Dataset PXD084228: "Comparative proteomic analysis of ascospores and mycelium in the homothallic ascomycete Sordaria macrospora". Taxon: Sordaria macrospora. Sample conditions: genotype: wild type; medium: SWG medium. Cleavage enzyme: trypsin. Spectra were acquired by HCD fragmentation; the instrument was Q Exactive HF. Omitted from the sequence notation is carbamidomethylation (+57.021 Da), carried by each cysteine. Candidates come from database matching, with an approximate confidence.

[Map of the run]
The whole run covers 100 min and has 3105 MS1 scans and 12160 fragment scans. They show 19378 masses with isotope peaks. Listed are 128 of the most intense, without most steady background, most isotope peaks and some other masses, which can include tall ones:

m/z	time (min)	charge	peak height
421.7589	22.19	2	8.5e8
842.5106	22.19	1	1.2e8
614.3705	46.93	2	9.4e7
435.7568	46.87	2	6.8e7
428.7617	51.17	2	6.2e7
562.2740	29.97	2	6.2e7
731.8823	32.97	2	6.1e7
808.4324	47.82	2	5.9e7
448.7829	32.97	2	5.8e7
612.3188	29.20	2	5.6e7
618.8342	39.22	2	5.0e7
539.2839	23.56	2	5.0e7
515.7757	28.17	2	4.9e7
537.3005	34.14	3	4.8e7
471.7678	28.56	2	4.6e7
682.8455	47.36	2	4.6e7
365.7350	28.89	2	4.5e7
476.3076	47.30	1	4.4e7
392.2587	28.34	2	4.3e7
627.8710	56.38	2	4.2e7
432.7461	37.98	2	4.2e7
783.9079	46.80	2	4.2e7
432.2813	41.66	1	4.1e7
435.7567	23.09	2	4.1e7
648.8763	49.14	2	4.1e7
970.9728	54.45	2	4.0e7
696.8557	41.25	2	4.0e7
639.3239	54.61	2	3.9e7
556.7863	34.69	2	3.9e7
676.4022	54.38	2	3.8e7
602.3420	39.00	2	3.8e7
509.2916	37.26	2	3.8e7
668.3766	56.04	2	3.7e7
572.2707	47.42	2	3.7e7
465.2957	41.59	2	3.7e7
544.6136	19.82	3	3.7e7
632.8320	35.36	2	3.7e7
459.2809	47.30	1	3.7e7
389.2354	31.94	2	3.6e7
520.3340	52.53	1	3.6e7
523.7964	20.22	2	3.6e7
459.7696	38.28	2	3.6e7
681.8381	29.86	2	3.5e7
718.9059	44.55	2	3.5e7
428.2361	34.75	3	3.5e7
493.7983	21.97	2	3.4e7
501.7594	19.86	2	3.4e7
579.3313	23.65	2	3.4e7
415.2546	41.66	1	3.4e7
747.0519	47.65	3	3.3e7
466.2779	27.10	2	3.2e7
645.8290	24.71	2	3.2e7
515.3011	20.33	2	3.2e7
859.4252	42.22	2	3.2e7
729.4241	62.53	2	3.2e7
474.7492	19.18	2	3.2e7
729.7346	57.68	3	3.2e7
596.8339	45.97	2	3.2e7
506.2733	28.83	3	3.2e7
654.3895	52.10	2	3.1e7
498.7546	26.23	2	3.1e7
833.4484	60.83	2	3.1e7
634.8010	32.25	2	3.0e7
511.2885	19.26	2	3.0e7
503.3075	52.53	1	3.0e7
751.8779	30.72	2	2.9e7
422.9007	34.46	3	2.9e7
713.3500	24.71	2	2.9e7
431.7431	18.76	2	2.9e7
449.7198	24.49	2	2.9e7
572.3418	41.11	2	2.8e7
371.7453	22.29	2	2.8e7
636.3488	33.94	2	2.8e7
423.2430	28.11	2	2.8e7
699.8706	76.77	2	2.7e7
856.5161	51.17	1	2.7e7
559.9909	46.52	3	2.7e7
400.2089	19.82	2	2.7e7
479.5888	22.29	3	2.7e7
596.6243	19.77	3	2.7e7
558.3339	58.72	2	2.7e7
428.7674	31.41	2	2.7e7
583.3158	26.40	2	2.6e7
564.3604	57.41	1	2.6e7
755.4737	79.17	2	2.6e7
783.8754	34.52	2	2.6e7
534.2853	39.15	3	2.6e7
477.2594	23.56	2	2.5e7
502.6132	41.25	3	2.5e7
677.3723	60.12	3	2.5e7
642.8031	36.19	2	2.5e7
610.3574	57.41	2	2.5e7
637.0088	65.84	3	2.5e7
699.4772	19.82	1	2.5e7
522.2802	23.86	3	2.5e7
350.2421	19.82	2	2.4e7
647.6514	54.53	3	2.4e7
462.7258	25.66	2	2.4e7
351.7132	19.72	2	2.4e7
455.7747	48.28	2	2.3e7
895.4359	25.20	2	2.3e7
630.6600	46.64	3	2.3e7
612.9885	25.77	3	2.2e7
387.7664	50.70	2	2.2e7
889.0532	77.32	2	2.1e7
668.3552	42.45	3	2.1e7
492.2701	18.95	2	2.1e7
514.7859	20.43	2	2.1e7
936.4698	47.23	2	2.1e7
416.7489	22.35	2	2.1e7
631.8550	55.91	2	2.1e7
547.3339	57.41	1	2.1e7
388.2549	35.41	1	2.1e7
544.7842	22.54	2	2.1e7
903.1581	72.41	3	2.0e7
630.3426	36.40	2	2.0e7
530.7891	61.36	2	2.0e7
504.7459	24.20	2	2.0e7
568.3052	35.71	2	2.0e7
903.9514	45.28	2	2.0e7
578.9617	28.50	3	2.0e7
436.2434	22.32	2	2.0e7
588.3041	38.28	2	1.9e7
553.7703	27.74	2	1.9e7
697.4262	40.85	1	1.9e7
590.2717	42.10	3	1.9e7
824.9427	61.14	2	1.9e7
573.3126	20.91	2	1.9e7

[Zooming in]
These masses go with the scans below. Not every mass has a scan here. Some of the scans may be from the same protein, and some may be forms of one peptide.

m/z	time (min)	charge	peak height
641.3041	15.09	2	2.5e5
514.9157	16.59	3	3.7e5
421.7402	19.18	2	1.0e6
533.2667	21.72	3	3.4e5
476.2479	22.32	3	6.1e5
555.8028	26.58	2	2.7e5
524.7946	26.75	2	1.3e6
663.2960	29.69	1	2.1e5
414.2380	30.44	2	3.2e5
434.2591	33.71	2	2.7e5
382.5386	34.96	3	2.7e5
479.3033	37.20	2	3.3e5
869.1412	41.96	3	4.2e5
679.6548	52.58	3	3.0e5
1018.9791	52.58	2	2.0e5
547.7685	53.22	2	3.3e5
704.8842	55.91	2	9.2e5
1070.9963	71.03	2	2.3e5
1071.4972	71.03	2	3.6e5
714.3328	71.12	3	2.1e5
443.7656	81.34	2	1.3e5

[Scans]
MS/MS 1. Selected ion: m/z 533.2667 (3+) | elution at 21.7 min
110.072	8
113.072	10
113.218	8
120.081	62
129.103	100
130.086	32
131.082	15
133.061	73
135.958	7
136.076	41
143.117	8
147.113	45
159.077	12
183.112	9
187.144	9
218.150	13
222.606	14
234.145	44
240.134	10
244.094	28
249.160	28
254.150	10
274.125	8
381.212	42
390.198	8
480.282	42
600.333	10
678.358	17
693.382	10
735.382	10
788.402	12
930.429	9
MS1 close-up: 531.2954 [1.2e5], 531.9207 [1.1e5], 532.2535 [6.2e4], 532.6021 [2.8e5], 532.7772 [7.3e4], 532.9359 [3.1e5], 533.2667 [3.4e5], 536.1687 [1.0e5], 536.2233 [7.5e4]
Proposed sequence: DQTEKETAN[Deamidated]VVFSK via the M+1 peak - 65%; DQTEKETANVVFSK via the M+2 peak - 20%
From: Methyltransferase type 11 domain-containing protein (SMACR_08982, A0A8S9A213)
Peak assignments for the first candidate:
- y1-H2O, 129.10
- immonium F, 120.08
- y1, 147.11
- y2, 234.15
- y3, 381.21
- y4, 480.28
- y1-NH3, 130.09
- b2, 244.09

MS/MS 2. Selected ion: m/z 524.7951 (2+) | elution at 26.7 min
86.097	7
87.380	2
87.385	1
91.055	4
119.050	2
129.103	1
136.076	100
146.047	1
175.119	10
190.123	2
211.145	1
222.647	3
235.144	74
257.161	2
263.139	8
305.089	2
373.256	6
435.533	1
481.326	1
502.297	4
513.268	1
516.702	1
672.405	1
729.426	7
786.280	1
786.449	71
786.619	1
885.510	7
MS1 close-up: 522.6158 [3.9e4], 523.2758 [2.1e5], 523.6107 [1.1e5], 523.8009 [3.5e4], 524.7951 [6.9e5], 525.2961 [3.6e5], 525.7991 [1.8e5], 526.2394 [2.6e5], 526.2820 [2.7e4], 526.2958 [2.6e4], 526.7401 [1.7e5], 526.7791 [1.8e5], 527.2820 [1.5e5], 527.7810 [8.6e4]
Proposed sequence: YVGGGLEVVR - 99%
From: Methyltransferase type 11 domain-containing protein (SMACR_08982, A0A8S9A213)
Peak assignments:
- immonium Y, 136.08
- a2, 235.14
- y8, 786.45
- y1, 175.12
- b2, 263.14
- y7, 729.43
- immonium L/I, 86.10
- y9, 885.51
- y3, 373.26
- y4, 502.30
- y2-NH3, 257.16
- y6, 672.41

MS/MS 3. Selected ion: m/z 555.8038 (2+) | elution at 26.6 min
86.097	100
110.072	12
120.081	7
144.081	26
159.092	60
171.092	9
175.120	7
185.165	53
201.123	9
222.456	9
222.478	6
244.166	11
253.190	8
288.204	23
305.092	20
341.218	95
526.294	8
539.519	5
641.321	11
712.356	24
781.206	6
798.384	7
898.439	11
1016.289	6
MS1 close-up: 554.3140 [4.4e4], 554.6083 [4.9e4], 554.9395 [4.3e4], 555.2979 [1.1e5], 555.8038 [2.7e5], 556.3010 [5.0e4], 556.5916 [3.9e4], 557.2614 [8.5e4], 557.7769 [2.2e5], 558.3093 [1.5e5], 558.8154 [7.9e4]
Proposed sequence: LVWADGQPPK - 99%
From: Altered inheritance of mitochondria protein 11 (AIM11, A0A8S9A2V0)
Peak assignments:
- immonium L/I, 86.10
- y3, 341.22
- immonium W, 159.09
- a2, 185.17
- y7, 712.36
- y2, 244.17
- y8, 898.44
- y6, 641.32
- y5, 526.29

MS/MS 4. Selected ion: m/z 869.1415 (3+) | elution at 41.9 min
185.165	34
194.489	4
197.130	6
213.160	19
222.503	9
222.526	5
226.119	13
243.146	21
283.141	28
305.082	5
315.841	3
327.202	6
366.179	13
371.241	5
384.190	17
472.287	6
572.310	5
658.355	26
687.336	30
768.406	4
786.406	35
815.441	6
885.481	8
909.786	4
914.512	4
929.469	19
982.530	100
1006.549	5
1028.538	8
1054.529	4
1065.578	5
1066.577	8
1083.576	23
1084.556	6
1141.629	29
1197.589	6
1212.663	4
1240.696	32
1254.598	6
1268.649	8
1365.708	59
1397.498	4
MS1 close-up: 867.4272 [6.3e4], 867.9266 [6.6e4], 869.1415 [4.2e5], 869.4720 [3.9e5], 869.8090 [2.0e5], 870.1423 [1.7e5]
Proposed sequence: LVNKPPYTLDVPGQTPVQGETPVR - 98%
From: AMP-dependent synthetase/ligase domain-containing protein (SMACR_01764, A0A8S9A0U6)
Peak assignments:
- y9, 982.53
- y13, 1365.71
- y7, 786.41
- a2, 185.17
- b11, 1240.70
- PPYTLD internal, 687.34
- b10, 1141.63
- PGQ internal, 283.14
- y6, 658.36
- y10, 1083.58
- NK internal, 243.15
- b2, 213.16
- PGQT internal, 384.19
- y8, 885.48
- y12, 1268.65
- y4, 472.29
- b3, 327.20
- VP internal, 197.13
- y3, 371.24
- y10-H2O, 1065.58
- PPYTL internal, 572.31
- y7-H2O, 768.41

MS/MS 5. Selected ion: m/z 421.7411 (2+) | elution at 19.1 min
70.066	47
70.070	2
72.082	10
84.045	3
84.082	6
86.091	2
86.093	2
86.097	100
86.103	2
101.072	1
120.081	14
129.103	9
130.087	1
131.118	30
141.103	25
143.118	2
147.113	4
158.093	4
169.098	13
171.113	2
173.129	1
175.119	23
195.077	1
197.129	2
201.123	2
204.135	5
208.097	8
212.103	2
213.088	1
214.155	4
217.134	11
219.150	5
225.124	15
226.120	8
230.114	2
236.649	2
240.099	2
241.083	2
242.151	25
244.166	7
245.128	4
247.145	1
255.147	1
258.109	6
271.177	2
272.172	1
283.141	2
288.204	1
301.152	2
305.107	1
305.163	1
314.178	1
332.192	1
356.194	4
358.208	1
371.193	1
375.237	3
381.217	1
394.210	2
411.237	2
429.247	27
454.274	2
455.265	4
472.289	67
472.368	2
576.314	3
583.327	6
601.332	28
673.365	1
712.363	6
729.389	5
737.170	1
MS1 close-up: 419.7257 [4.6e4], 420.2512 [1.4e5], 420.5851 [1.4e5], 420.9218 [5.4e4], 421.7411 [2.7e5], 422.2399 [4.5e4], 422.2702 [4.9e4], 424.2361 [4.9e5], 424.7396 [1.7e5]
Proposed sequence: LQEPSLR - 99%
From: Methyltransferase type 11 domain-containing protein (SMACR_08982, A0A8S9A213)
Peak assignments:
- immonium L/I, 86.10
- y4, 472.29
- immonium P, 70.07
- y5, 601.33
- b2, 242.15
- y1, 175.12
- b2-NH3, 225.12
- y5-H2O, 583.33
- y6-NH3, 712.36
- QE internal, 258.11
- y6, 729.39
- y4-NH3, 455.27
- y6-H2O 2+, 356.19
- y1-NH3, 158.09
- a2, 214.16
- y3, 375.24
- immonium E-H2O, 84.05
- y4-H2O, 454.27
- QE-H2O internal, 240.10
- y4 2+, 236.65
- QE-CO internal, 230.11
- SL internal, 201.12
- y2-NH3, 271.18
- y3-NH3, 358.21
- b3, 371.19
- immonium Q, 101.07
- SL-CO internal, 173.13
- y2, 288.20

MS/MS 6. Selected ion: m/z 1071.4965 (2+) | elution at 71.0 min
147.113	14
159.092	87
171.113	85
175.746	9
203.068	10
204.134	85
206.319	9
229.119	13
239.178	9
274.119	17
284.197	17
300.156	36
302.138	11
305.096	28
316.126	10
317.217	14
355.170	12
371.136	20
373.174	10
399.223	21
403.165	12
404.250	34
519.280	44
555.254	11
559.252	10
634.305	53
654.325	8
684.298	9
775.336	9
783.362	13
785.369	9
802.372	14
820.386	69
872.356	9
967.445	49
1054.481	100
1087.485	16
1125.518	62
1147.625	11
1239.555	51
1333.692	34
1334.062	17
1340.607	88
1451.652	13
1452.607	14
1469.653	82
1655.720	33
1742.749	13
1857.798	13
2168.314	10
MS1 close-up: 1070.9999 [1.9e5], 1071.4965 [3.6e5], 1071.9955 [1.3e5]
Proposed sequence: VALDSWETNASFWDDSIGK via the M+1 peak - 99%
From: Methyltransferase type 11 domain-containing protein (SMACR_08982, A0A8S9A213)
Peak assignments:
- y9, 1054.48
- y12, 1340.61
- immonium W, 159.09
- b2, 171.11
- y2, 204.13
- y13, 1469.65
- y7, 820.39
- y10, 1125.52
- y6, 634.31
- y11, 1239.56
- y8, 967.45
- y5, 519.28
- ALD internal, 300.16
- y4, 404.25
- y14, 1655.72
- b4, 399.22
- SW internal, 274.12
- b3, 284.20
- b10, 1087.49
- y3, 317.22
- y7-H2O, 802.37
- y13-NH3, 1452.61
- y1, 147.11
- b7-H2O, 783.36
- LD internal, 229.12
- y13-H2O, 1451.65
- y15, 1742.75
- y16, 1857.80
- DSIG internal, 373.17
- DS internal, 203.07
- WE internal, 316.13
- b6-H2O, 654.33

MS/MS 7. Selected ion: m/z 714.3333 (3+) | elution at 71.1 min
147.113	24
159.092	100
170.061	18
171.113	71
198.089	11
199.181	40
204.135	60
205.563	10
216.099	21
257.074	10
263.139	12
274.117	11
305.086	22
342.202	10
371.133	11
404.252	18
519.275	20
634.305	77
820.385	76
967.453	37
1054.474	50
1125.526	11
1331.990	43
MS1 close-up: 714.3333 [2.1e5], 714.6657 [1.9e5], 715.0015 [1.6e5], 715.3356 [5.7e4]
Proposed sequence: VALDSWETNASFWDDSIGK - 99%
From: Methyltransferase type 11 domain-containing protein (SMACR_08982, A0A8S9A213)
Peak assignments:
- immonium W, 159.09
- y6, 634.31
- y7, 820.39
- b2, 171.11
- y2, 204.14
- y8, 967.45
- y1, 147.11
- TN internal, 216.10
- y5, 519.28
- y4, 404.25
- TN-H2O internal, 198.09
- SW internal, 274.12
- y10, 1125.53

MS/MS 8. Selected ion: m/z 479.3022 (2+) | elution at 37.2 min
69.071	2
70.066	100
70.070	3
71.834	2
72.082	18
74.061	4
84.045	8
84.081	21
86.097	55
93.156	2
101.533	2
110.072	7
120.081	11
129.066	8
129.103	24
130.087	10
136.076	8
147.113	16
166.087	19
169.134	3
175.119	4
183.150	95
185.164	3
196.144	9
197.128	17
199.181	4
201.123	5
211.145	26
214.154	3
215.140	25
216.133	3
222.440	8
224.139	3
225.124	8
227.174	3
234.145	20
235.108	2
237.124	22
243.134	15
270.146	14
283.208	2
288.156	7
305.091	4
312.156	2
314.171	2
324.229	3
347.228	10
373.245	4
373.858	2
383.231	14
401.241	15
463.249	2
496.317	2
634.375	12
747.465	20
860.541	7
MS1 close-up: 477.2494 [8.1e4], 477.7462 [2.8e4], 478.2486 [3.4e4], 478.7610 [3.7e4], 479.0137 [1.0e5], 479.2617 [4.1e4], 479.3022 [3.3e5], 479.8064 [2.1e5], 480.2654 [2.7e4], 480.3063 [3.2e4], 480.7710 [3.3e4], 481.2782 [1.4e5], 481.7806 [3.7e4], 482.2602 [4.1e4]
Proposed sequence: PILSSIISK - 99%
From: Altered inheritance of mitochondria protein 11 (AIM11, A0A8S9A2V0)
Peak assignments:
- immonium P, 70.07
- a2, 183.15
- immonium L/I, 86.10
- b2, 211.15
- y1-H2O, 129.10
- immonium K-NH3, 84.08
- y7, 747.47
- y2, 234.15
- y1, 147.11
- ILSS internal, 401.24
- LSS-H2O internal, 270.15
- y6, 634.38
- y3, 347.23
- y1-NH3, 130.09
- LSS internal, 288.16
- y8, 860.54
- LS internal, 201.12
- IL-CO internal, 199.18
- IL internal, 227.17
- b3, 324.23
- y2-H2O, 216.13

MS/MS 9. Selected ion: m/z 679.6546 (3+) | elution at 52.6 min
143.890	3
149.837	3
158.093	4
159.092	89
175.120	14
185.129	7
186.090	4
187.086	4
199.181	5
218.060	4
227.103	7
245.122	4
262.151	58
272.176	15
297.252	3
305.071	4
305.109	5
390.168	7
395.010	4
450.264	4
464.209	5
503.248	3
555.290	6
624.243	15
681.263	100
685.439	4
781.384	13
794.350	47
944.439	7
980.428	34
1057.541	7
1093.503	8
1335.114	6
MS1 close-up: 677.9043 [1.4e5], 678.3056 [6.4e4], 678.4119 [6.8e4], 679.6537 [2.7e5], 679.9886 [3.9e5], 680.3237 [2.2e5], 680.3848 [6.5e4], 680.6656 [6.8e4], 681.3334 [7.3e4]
Proposed sequence: LAAGQNPEYLWIGCSDSR - 99%
From: Carbonic anhydrase (cas2, C1L336)
Peak assignments:
- y6, 681.26
- immonium W, 159.09
- y2, 262.15
- y7, 794.35
- y8, 980.43
- y5, 624.24
- y1, 175.12
- b8, 781.38
- y9, 1093.50
- PE internal, 227.10
- b9, 944.44
- PEY internal, 390.17
- b10, 1057.54
- b2, 185.13
- b6, 555.29
- y4, 464.21
- GC internal, 218.06
- y2-NH3, 245.12
- y1-NH3, 158.09
- PEYL internal, 503.25

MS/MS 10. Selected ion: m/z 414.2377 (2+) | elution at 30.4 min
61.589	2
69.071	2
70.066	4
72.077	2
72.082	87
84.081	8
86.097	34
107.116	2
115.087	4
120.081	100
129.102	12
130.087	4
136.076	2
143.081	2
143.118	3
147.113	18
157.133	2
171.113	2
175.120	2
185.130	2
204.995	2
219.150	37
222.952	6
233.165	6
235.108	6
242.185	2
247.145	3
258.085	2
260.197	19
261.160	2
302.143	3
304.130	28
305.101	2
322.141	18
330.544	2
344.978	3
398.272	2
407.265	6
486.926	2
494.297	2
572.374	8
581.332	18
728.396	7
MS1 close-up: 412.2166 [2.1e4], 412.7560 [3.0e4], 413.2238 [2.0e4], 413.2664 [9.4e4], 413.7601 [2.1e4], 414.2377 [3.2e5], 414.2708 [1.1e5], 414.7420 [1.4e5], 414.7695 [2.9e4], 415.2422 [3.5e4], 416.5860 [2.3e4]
Proposed sequence: VFSSFIK - 99%
From: Actin-related protein 2/3 complex subunit (SMACR_04839, A0A8S8ZTJ1)
Peak assignments:
- immonium F, 120.08
- immonium V, 72.08
- a2, 219.15
- immonium L/I, 86.10
- FSS-H2O internal, 304.13
- y2, 260.20
- y5, 581.33
- y1, 147.11
- FSS internal, 322.14
- y1-H2O, 129.10
- immonium K-NH3, 84.08
- y6, 728.40
- FS internal, 235.11
- FI-CO internal, 233.17
- y3, 407.27
- y1-NH3, 130.09
- b2, 247.15
- y4, 494.30
- y2-H2O, 242.19
- FI internal, 261.16

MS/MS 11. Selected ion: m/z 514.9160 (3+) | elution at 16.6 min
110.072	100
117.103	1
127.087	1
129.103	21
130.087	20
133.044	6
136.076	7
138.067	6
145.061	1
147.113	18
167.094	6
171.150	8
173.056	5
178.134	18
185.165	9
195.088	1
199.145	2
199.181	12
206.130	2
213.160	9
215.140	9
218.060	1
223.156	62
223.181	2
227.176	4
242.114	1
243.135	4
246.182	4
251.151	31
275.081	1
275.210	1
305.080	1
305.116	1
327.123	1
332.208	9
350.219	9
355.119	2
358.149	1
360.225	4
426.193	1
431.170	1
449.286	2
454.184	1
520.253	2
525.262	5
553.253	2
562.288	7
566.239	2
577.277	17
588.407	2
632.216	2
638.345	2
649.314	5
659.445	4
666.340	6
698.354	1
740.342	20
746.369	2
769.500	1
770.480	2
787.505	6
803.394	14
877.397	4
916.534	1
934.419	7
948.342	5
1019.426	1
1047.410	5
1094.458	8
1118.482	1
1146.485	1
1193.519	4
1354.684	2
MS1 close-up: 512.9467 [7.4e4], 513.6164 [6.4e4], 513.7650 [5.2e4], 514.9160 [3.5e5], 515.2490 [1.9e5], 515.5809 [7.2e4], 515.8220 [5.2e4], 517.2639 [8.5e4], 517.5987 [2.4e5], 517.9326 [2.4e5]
Proposed sequence: HIVVCGHYGCGGVK - 99%
From: Carbonic anhydrase (cas2, C1L336)
Peak assignments:
- immonium H, 110.07
- a2, 223.16
- b2, 251.15
- y1-H2O, 129.10
- y1-NH3, 130.09
- y7, 740.34
- y1, 147.11
- y6, 577.28
- b7, 803.39
- IV internal, 213.16
- b3, 350.22
- b3-H2O, 332.21
- IV-CO internal, 185.17
- VV-CO internal, 171.15
- y10, 1094.46
- y9, 934.42
- immonium Y, 136.08
- immonium C(cam), 133.04
- GH-CO internal, 167.09
- b6, 666.34
- y4, 360.23
- y8, 877.40
- y11, 1193.52
- y2, 246.18
- VV internal, 199.15
- b4, 449.29
- y5, 520.25
- a6, 638.35
- CGH internal, 355.12
- CG internal, 218.06
- GH internal, 195.09
- VCGH internal, 454.18
- GHY internal, 358.15
- GCG internal, 275.08

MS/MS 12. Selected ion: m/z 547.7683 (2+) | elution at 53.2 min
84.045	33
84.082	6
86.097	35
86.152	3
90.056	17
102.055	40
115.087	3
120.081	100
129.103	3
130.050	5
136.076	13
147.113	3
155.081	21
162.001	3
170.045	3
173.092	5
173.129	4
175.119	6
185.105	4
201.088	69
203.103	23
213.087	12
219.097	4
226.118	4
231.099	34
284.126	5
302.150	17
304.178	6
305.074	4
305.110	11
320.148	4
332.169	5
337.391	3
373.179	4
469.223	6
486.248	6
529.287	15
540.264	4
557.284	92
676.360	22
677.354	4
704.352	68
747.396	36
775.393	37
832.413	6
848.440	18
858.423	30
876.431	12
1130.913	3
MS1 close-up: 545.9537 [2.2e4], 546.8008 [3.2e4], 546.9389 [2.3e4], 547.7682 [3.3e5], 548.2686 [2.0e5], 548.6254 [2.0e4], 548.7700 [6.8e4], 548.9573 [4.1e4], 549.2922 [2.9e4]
Proposed sequence: [Formyl]-RFPGAFATEA - 90%
From: Uncharacterized protein (SMACR_05514, A0A8S8ZXK1)
Peak assignments:
- immonium F, 120.08
- b5, 557.28
- y2-H2O, 201.09
- b6, 704.35
- immonium E, 102.06
- b7, 775.39
- a7, 747.40
- TE internal, 231.10
- immonium E-H2O, 84.05
- b8-H2O, 858.42
- TE-CO internal, 203.10
- a6, 676.36
- PG internal, 155.08
- a8, 848.44
- FPG internal, 302.15
- y1, 90.06
- a5, 529.29
- b8, 876.43
- TE-H2O internal, 213.09
- a2, 304.18
- b4, 486.25
- b4-NH3, 469.22
- b2, 332.17
- AT internal, 173.09
- b1, 185.11
- y3, 320.15
- y2, 219.10
- y4-H2O, 373.18
- b5-NH3, 540.26
- PGA internal, 226.12

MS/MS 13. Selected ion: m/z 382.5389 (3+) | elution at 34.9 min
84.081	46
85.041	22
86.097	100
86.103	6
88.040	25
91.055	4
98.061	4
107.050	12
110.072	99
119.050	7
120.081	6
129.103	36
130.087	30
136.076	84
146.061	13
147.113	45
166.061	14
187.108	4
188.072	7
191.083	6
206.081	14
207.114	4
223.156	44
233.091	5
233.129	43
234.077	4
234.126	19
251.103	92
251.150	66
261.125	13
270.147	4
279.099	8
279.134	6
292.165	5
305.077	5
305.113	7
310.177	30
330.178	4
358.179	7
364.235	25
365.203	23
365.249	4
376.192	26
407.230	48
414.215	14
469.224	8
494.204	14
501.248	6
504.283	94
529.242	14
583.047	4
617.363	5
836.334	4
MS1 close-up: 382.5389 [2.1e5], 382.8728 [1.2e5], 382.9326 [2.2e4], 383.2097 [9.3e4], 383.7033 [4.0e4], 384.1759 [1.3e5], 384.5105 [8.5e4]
Proposed sequence: DYLHIPPYK - 99%
From: Methyltransferase type 11 domain-containing protein (SMACR_08982, A0A8S9A213)
Peak assignments:
- immonium L/I, 86.10
- immonium H, 110.07
- y4, 504.28
- a2, 251.10
- immonium Y, 136.08
- LH internal, 251.15
- y3, 407.23
- immonium K-NH3, 84.08
- y1, 147.11
- LH-CO internal, 223.16
- PY-CO internal, 233.13
- y1-H2O, 129.10
- y1-NH3, 130.09
- y2, 310.18
- LHI internal, 364.24
- a1, 88.04
- b4, 529.24
- YLH internal, 414.22
- PY internal, 261.13
- b2, 279.10
- PPY internal, 358.18
- a4, 501.25
- y2-H2O, 292.17
- y5, 617.36

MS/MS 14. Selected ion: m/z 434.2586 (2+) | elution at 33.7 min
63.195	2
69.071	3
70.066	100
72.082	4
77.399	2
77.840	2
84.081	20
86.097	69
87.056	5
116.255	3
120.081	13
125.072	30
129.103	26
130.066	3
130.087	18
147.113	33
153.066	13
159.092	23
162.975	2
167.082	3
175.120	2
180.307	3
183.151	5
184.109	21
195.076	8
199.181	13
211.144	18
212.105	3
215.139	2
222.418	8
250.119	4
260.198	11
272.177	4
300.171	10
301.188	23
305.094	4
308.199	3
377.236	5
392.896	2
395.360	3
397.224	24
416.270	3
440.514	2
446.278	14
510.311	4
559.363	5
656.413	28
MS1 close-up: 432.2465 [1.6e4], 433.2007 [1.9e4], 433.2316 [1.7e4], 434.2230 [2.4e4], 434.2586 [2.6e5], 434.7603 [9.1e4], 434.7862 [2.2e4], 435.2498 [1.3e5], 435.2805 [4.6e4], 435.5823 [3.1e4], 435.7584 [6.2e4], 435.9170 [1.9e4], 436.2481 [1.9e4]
Proposed sequence: NPPLWLK - 99%
From: 37S ribosomal protein S25, mitochondrial (SMACR_04090, A0A8S8ZNN0)
Peak assignments:
- immonium P, 70.07
- immonium L/I, 86.10
- y1, 147.11
- y5, 656.41
- y1-H2O, 129.10
- PLW internal, 397.22
- immonium W, 159.09
- a2, 184.11
- immonium K-NH3, 84.08
- PL internal, 211.14
- y1-NH3, 130.09
- y3, 446.28
- y2, 260.20
- LW internal, 300.17
- b2-NH3, 195.08
- y4, 559.36
- PL-CO internal, 183.15
- a1, 87.06
- y6 2+, 377.24
- LW-CO internal, 272.18
- PLWL internal, 510.31
- PPL internal, 308.20
- b2, 212.11

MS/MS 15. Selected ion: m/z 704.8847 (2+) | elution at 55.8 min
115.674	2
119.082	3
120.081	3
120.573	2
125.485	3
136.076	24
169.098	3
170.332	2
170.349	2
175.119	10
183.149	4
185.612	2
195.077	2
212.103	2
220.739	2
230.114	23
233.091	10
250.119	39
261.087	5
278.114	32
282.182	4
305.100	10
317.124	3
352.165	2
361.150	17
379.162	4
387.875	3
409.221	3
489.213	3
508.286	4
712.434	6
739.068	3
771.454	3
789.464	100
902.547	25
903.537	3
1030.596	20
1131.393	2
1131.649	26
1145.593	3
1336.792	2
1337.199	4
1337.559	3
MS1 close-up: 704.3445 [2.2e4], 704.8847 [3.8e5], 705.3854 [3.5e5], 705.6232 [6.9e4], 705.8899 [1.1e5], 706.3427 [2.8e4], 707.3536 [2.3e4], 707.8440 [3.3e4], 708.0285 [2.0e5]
Proposed sequence: NYTQLPAIVSFR - 99%
From: Methyltransferase type 11 domain-containing protein (SMACR_08982, A0A8S9A213)
Peak assignments:
- y7, 789.46
- a2, 250.12
- b2, 278.11
- y10, 1131.65
- y8, 902.55
- immonium Y, 136.08
- TQ internal, 230.11
- y9, 1030.60
- b3-H2O, 361.15
- y1, 175.12
- b2-NH3, 261.09
- b3, 379.16
- LPA internal, 282.18
- y4, 508.29
- immonium F, 120.08
- y7-H2O, 771.45
- PA internal, 169.10
- b4-H2O, 489.21
- y3, 409.22
- TQ-H2O internal, 212.10

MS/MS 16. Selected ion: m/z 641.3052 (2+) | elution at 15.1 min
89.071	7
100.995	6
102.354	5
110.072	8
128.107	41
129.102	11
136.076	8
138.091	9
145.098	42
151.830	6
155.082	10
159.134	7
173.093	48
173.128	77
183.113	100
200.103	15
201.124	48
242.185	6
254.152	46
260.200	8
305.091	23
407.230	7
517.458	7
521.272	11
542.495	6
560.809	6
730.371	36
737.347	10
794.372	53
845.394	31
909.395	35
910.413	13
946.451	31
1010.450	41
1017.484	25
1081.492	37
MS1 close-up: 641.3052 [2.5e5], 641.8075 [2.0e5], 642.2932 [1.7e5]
Proposed sequence: VTATDGSENM[Oxidation]LK - 99%
From: Methyltransferase type 11 domain-containing protein (SMACR_08982, A0A8S9A213)
Peak assignments:
- b2-H2O, 183.11
- a2, 173.13
- y7, 794.37
- TA internal, 173.09
- b2, 201.12
- b3-H2O, 254.15
- TA-CO internal, 145.10
- y9, 1010.45
- y10, 1081.49
- y7-CH4SO, 730.37
- y8, 909.40
- y9-CH4SO, 946.45
- y10-CH4SO, 1017.48
- y4, 521.27
- y1-H2O, 129.10
- TA-H2O internal, 155.08
- y6, 737.35
- y2, 260.20
- y3, 407.23
- y2-H2O, 242.19

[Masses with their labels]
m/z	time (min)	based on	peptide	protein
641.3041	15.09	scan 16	VTATDGSENM[Oxidation]LK	Methyltransferase type 11 domain-containing protein (A0A8S9A213)
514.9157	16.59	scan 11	HIVVCGHYGCGGVK	cas2
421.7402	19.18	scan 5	LQEPSLR	Methyltransferase type 11 domain-containing protein (A0A8S9A213)
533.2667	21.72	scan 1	DQTEKETAN[Deamidated]VVFSK via the M+1 peak (uncertain)	Methyltransferase type 11 domain-containing protein (A0A8S9A213)
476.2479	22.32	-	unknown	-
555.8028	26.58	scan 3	LVWADGQPPK	AIM11
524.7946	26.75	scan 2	YVGGGLEVVR	Methyltransferase type 11 domain-containing protein (A0A8S9A213)
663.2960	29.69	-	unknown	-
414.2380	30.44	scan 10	VFSSFIK	Actin-related protein 2/3 complex subunit (A0A8S8ZTJ1)
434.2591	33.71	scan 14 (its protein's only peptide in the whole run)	NPPLWLK	37S ribosomal protein S25, mitochondrial (A0A8S8ZNN0) (rests on one peptide)
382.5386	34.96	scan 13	DYLHIPPYK	Methyltransferase type 11 domain-containing protein (A0A8S9A213)
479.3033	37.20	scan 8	PILSSIISK	AIM11
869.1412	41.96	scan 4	LVNKPPYTLDVPGQTPVQGETPVR	AMP-dependent synthetase/ligase domain-containing protein (A0A8S9A0U6)
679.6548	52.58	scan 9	LAAGQNPEYLWIGCSDSR	cas2
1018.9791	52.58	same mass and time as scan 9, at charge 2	LAAGQNPEYLWIGCSDSR	cas2
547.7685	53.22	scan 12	[Formyl]-RFPGAFATEA	Uncharacterized protein (A0A8S8ZXK1)
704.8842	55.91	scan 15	NYTQLPAIVSFR	Methyltransferase type 11 domain-containing protein (A0A8S9A213)
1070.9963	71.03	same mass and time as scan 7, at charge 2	VALDSWETNASFWDDSIGK	Methyltransferase type 11 domain-containing protein (A0A8S9A213)
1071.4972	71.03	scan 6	VALDSWETNASFWDDSIGK via the M+1 peak	Methyltransferase type 11 domain-containing protein (A0A8S9A213)
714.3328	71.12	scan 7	VALDSWETNASFWDDSIGK	Methyltransferase type 11 domain-containing protein (A0A8S9A213)
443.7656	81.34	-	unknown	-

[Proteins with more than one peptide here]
- Scans 1, 2, 5, 6, 7, 13, 15 and 16: 7 peptides of Methyltransferase type 11 domain-containing protein (SMACR_08982, A0A8S9A213). These scans cover residues 10-28, 37-43, 82-93, 97-110, 185-194, 200-208 and 263-274 of its 280 residues.
- Scans 3 and 8: 2 peptides of Altered inheritance of mitochondria protein 11 (AIM11, A0A8S9A2V0). These scans cover residues 2-20 of its 240 residues.
- Scans 9 and 11: 2 peptides of Carbonic anhydrase (cas2, C1L336). These scans cover residues 102-119 and 165-178 of its 284 residues.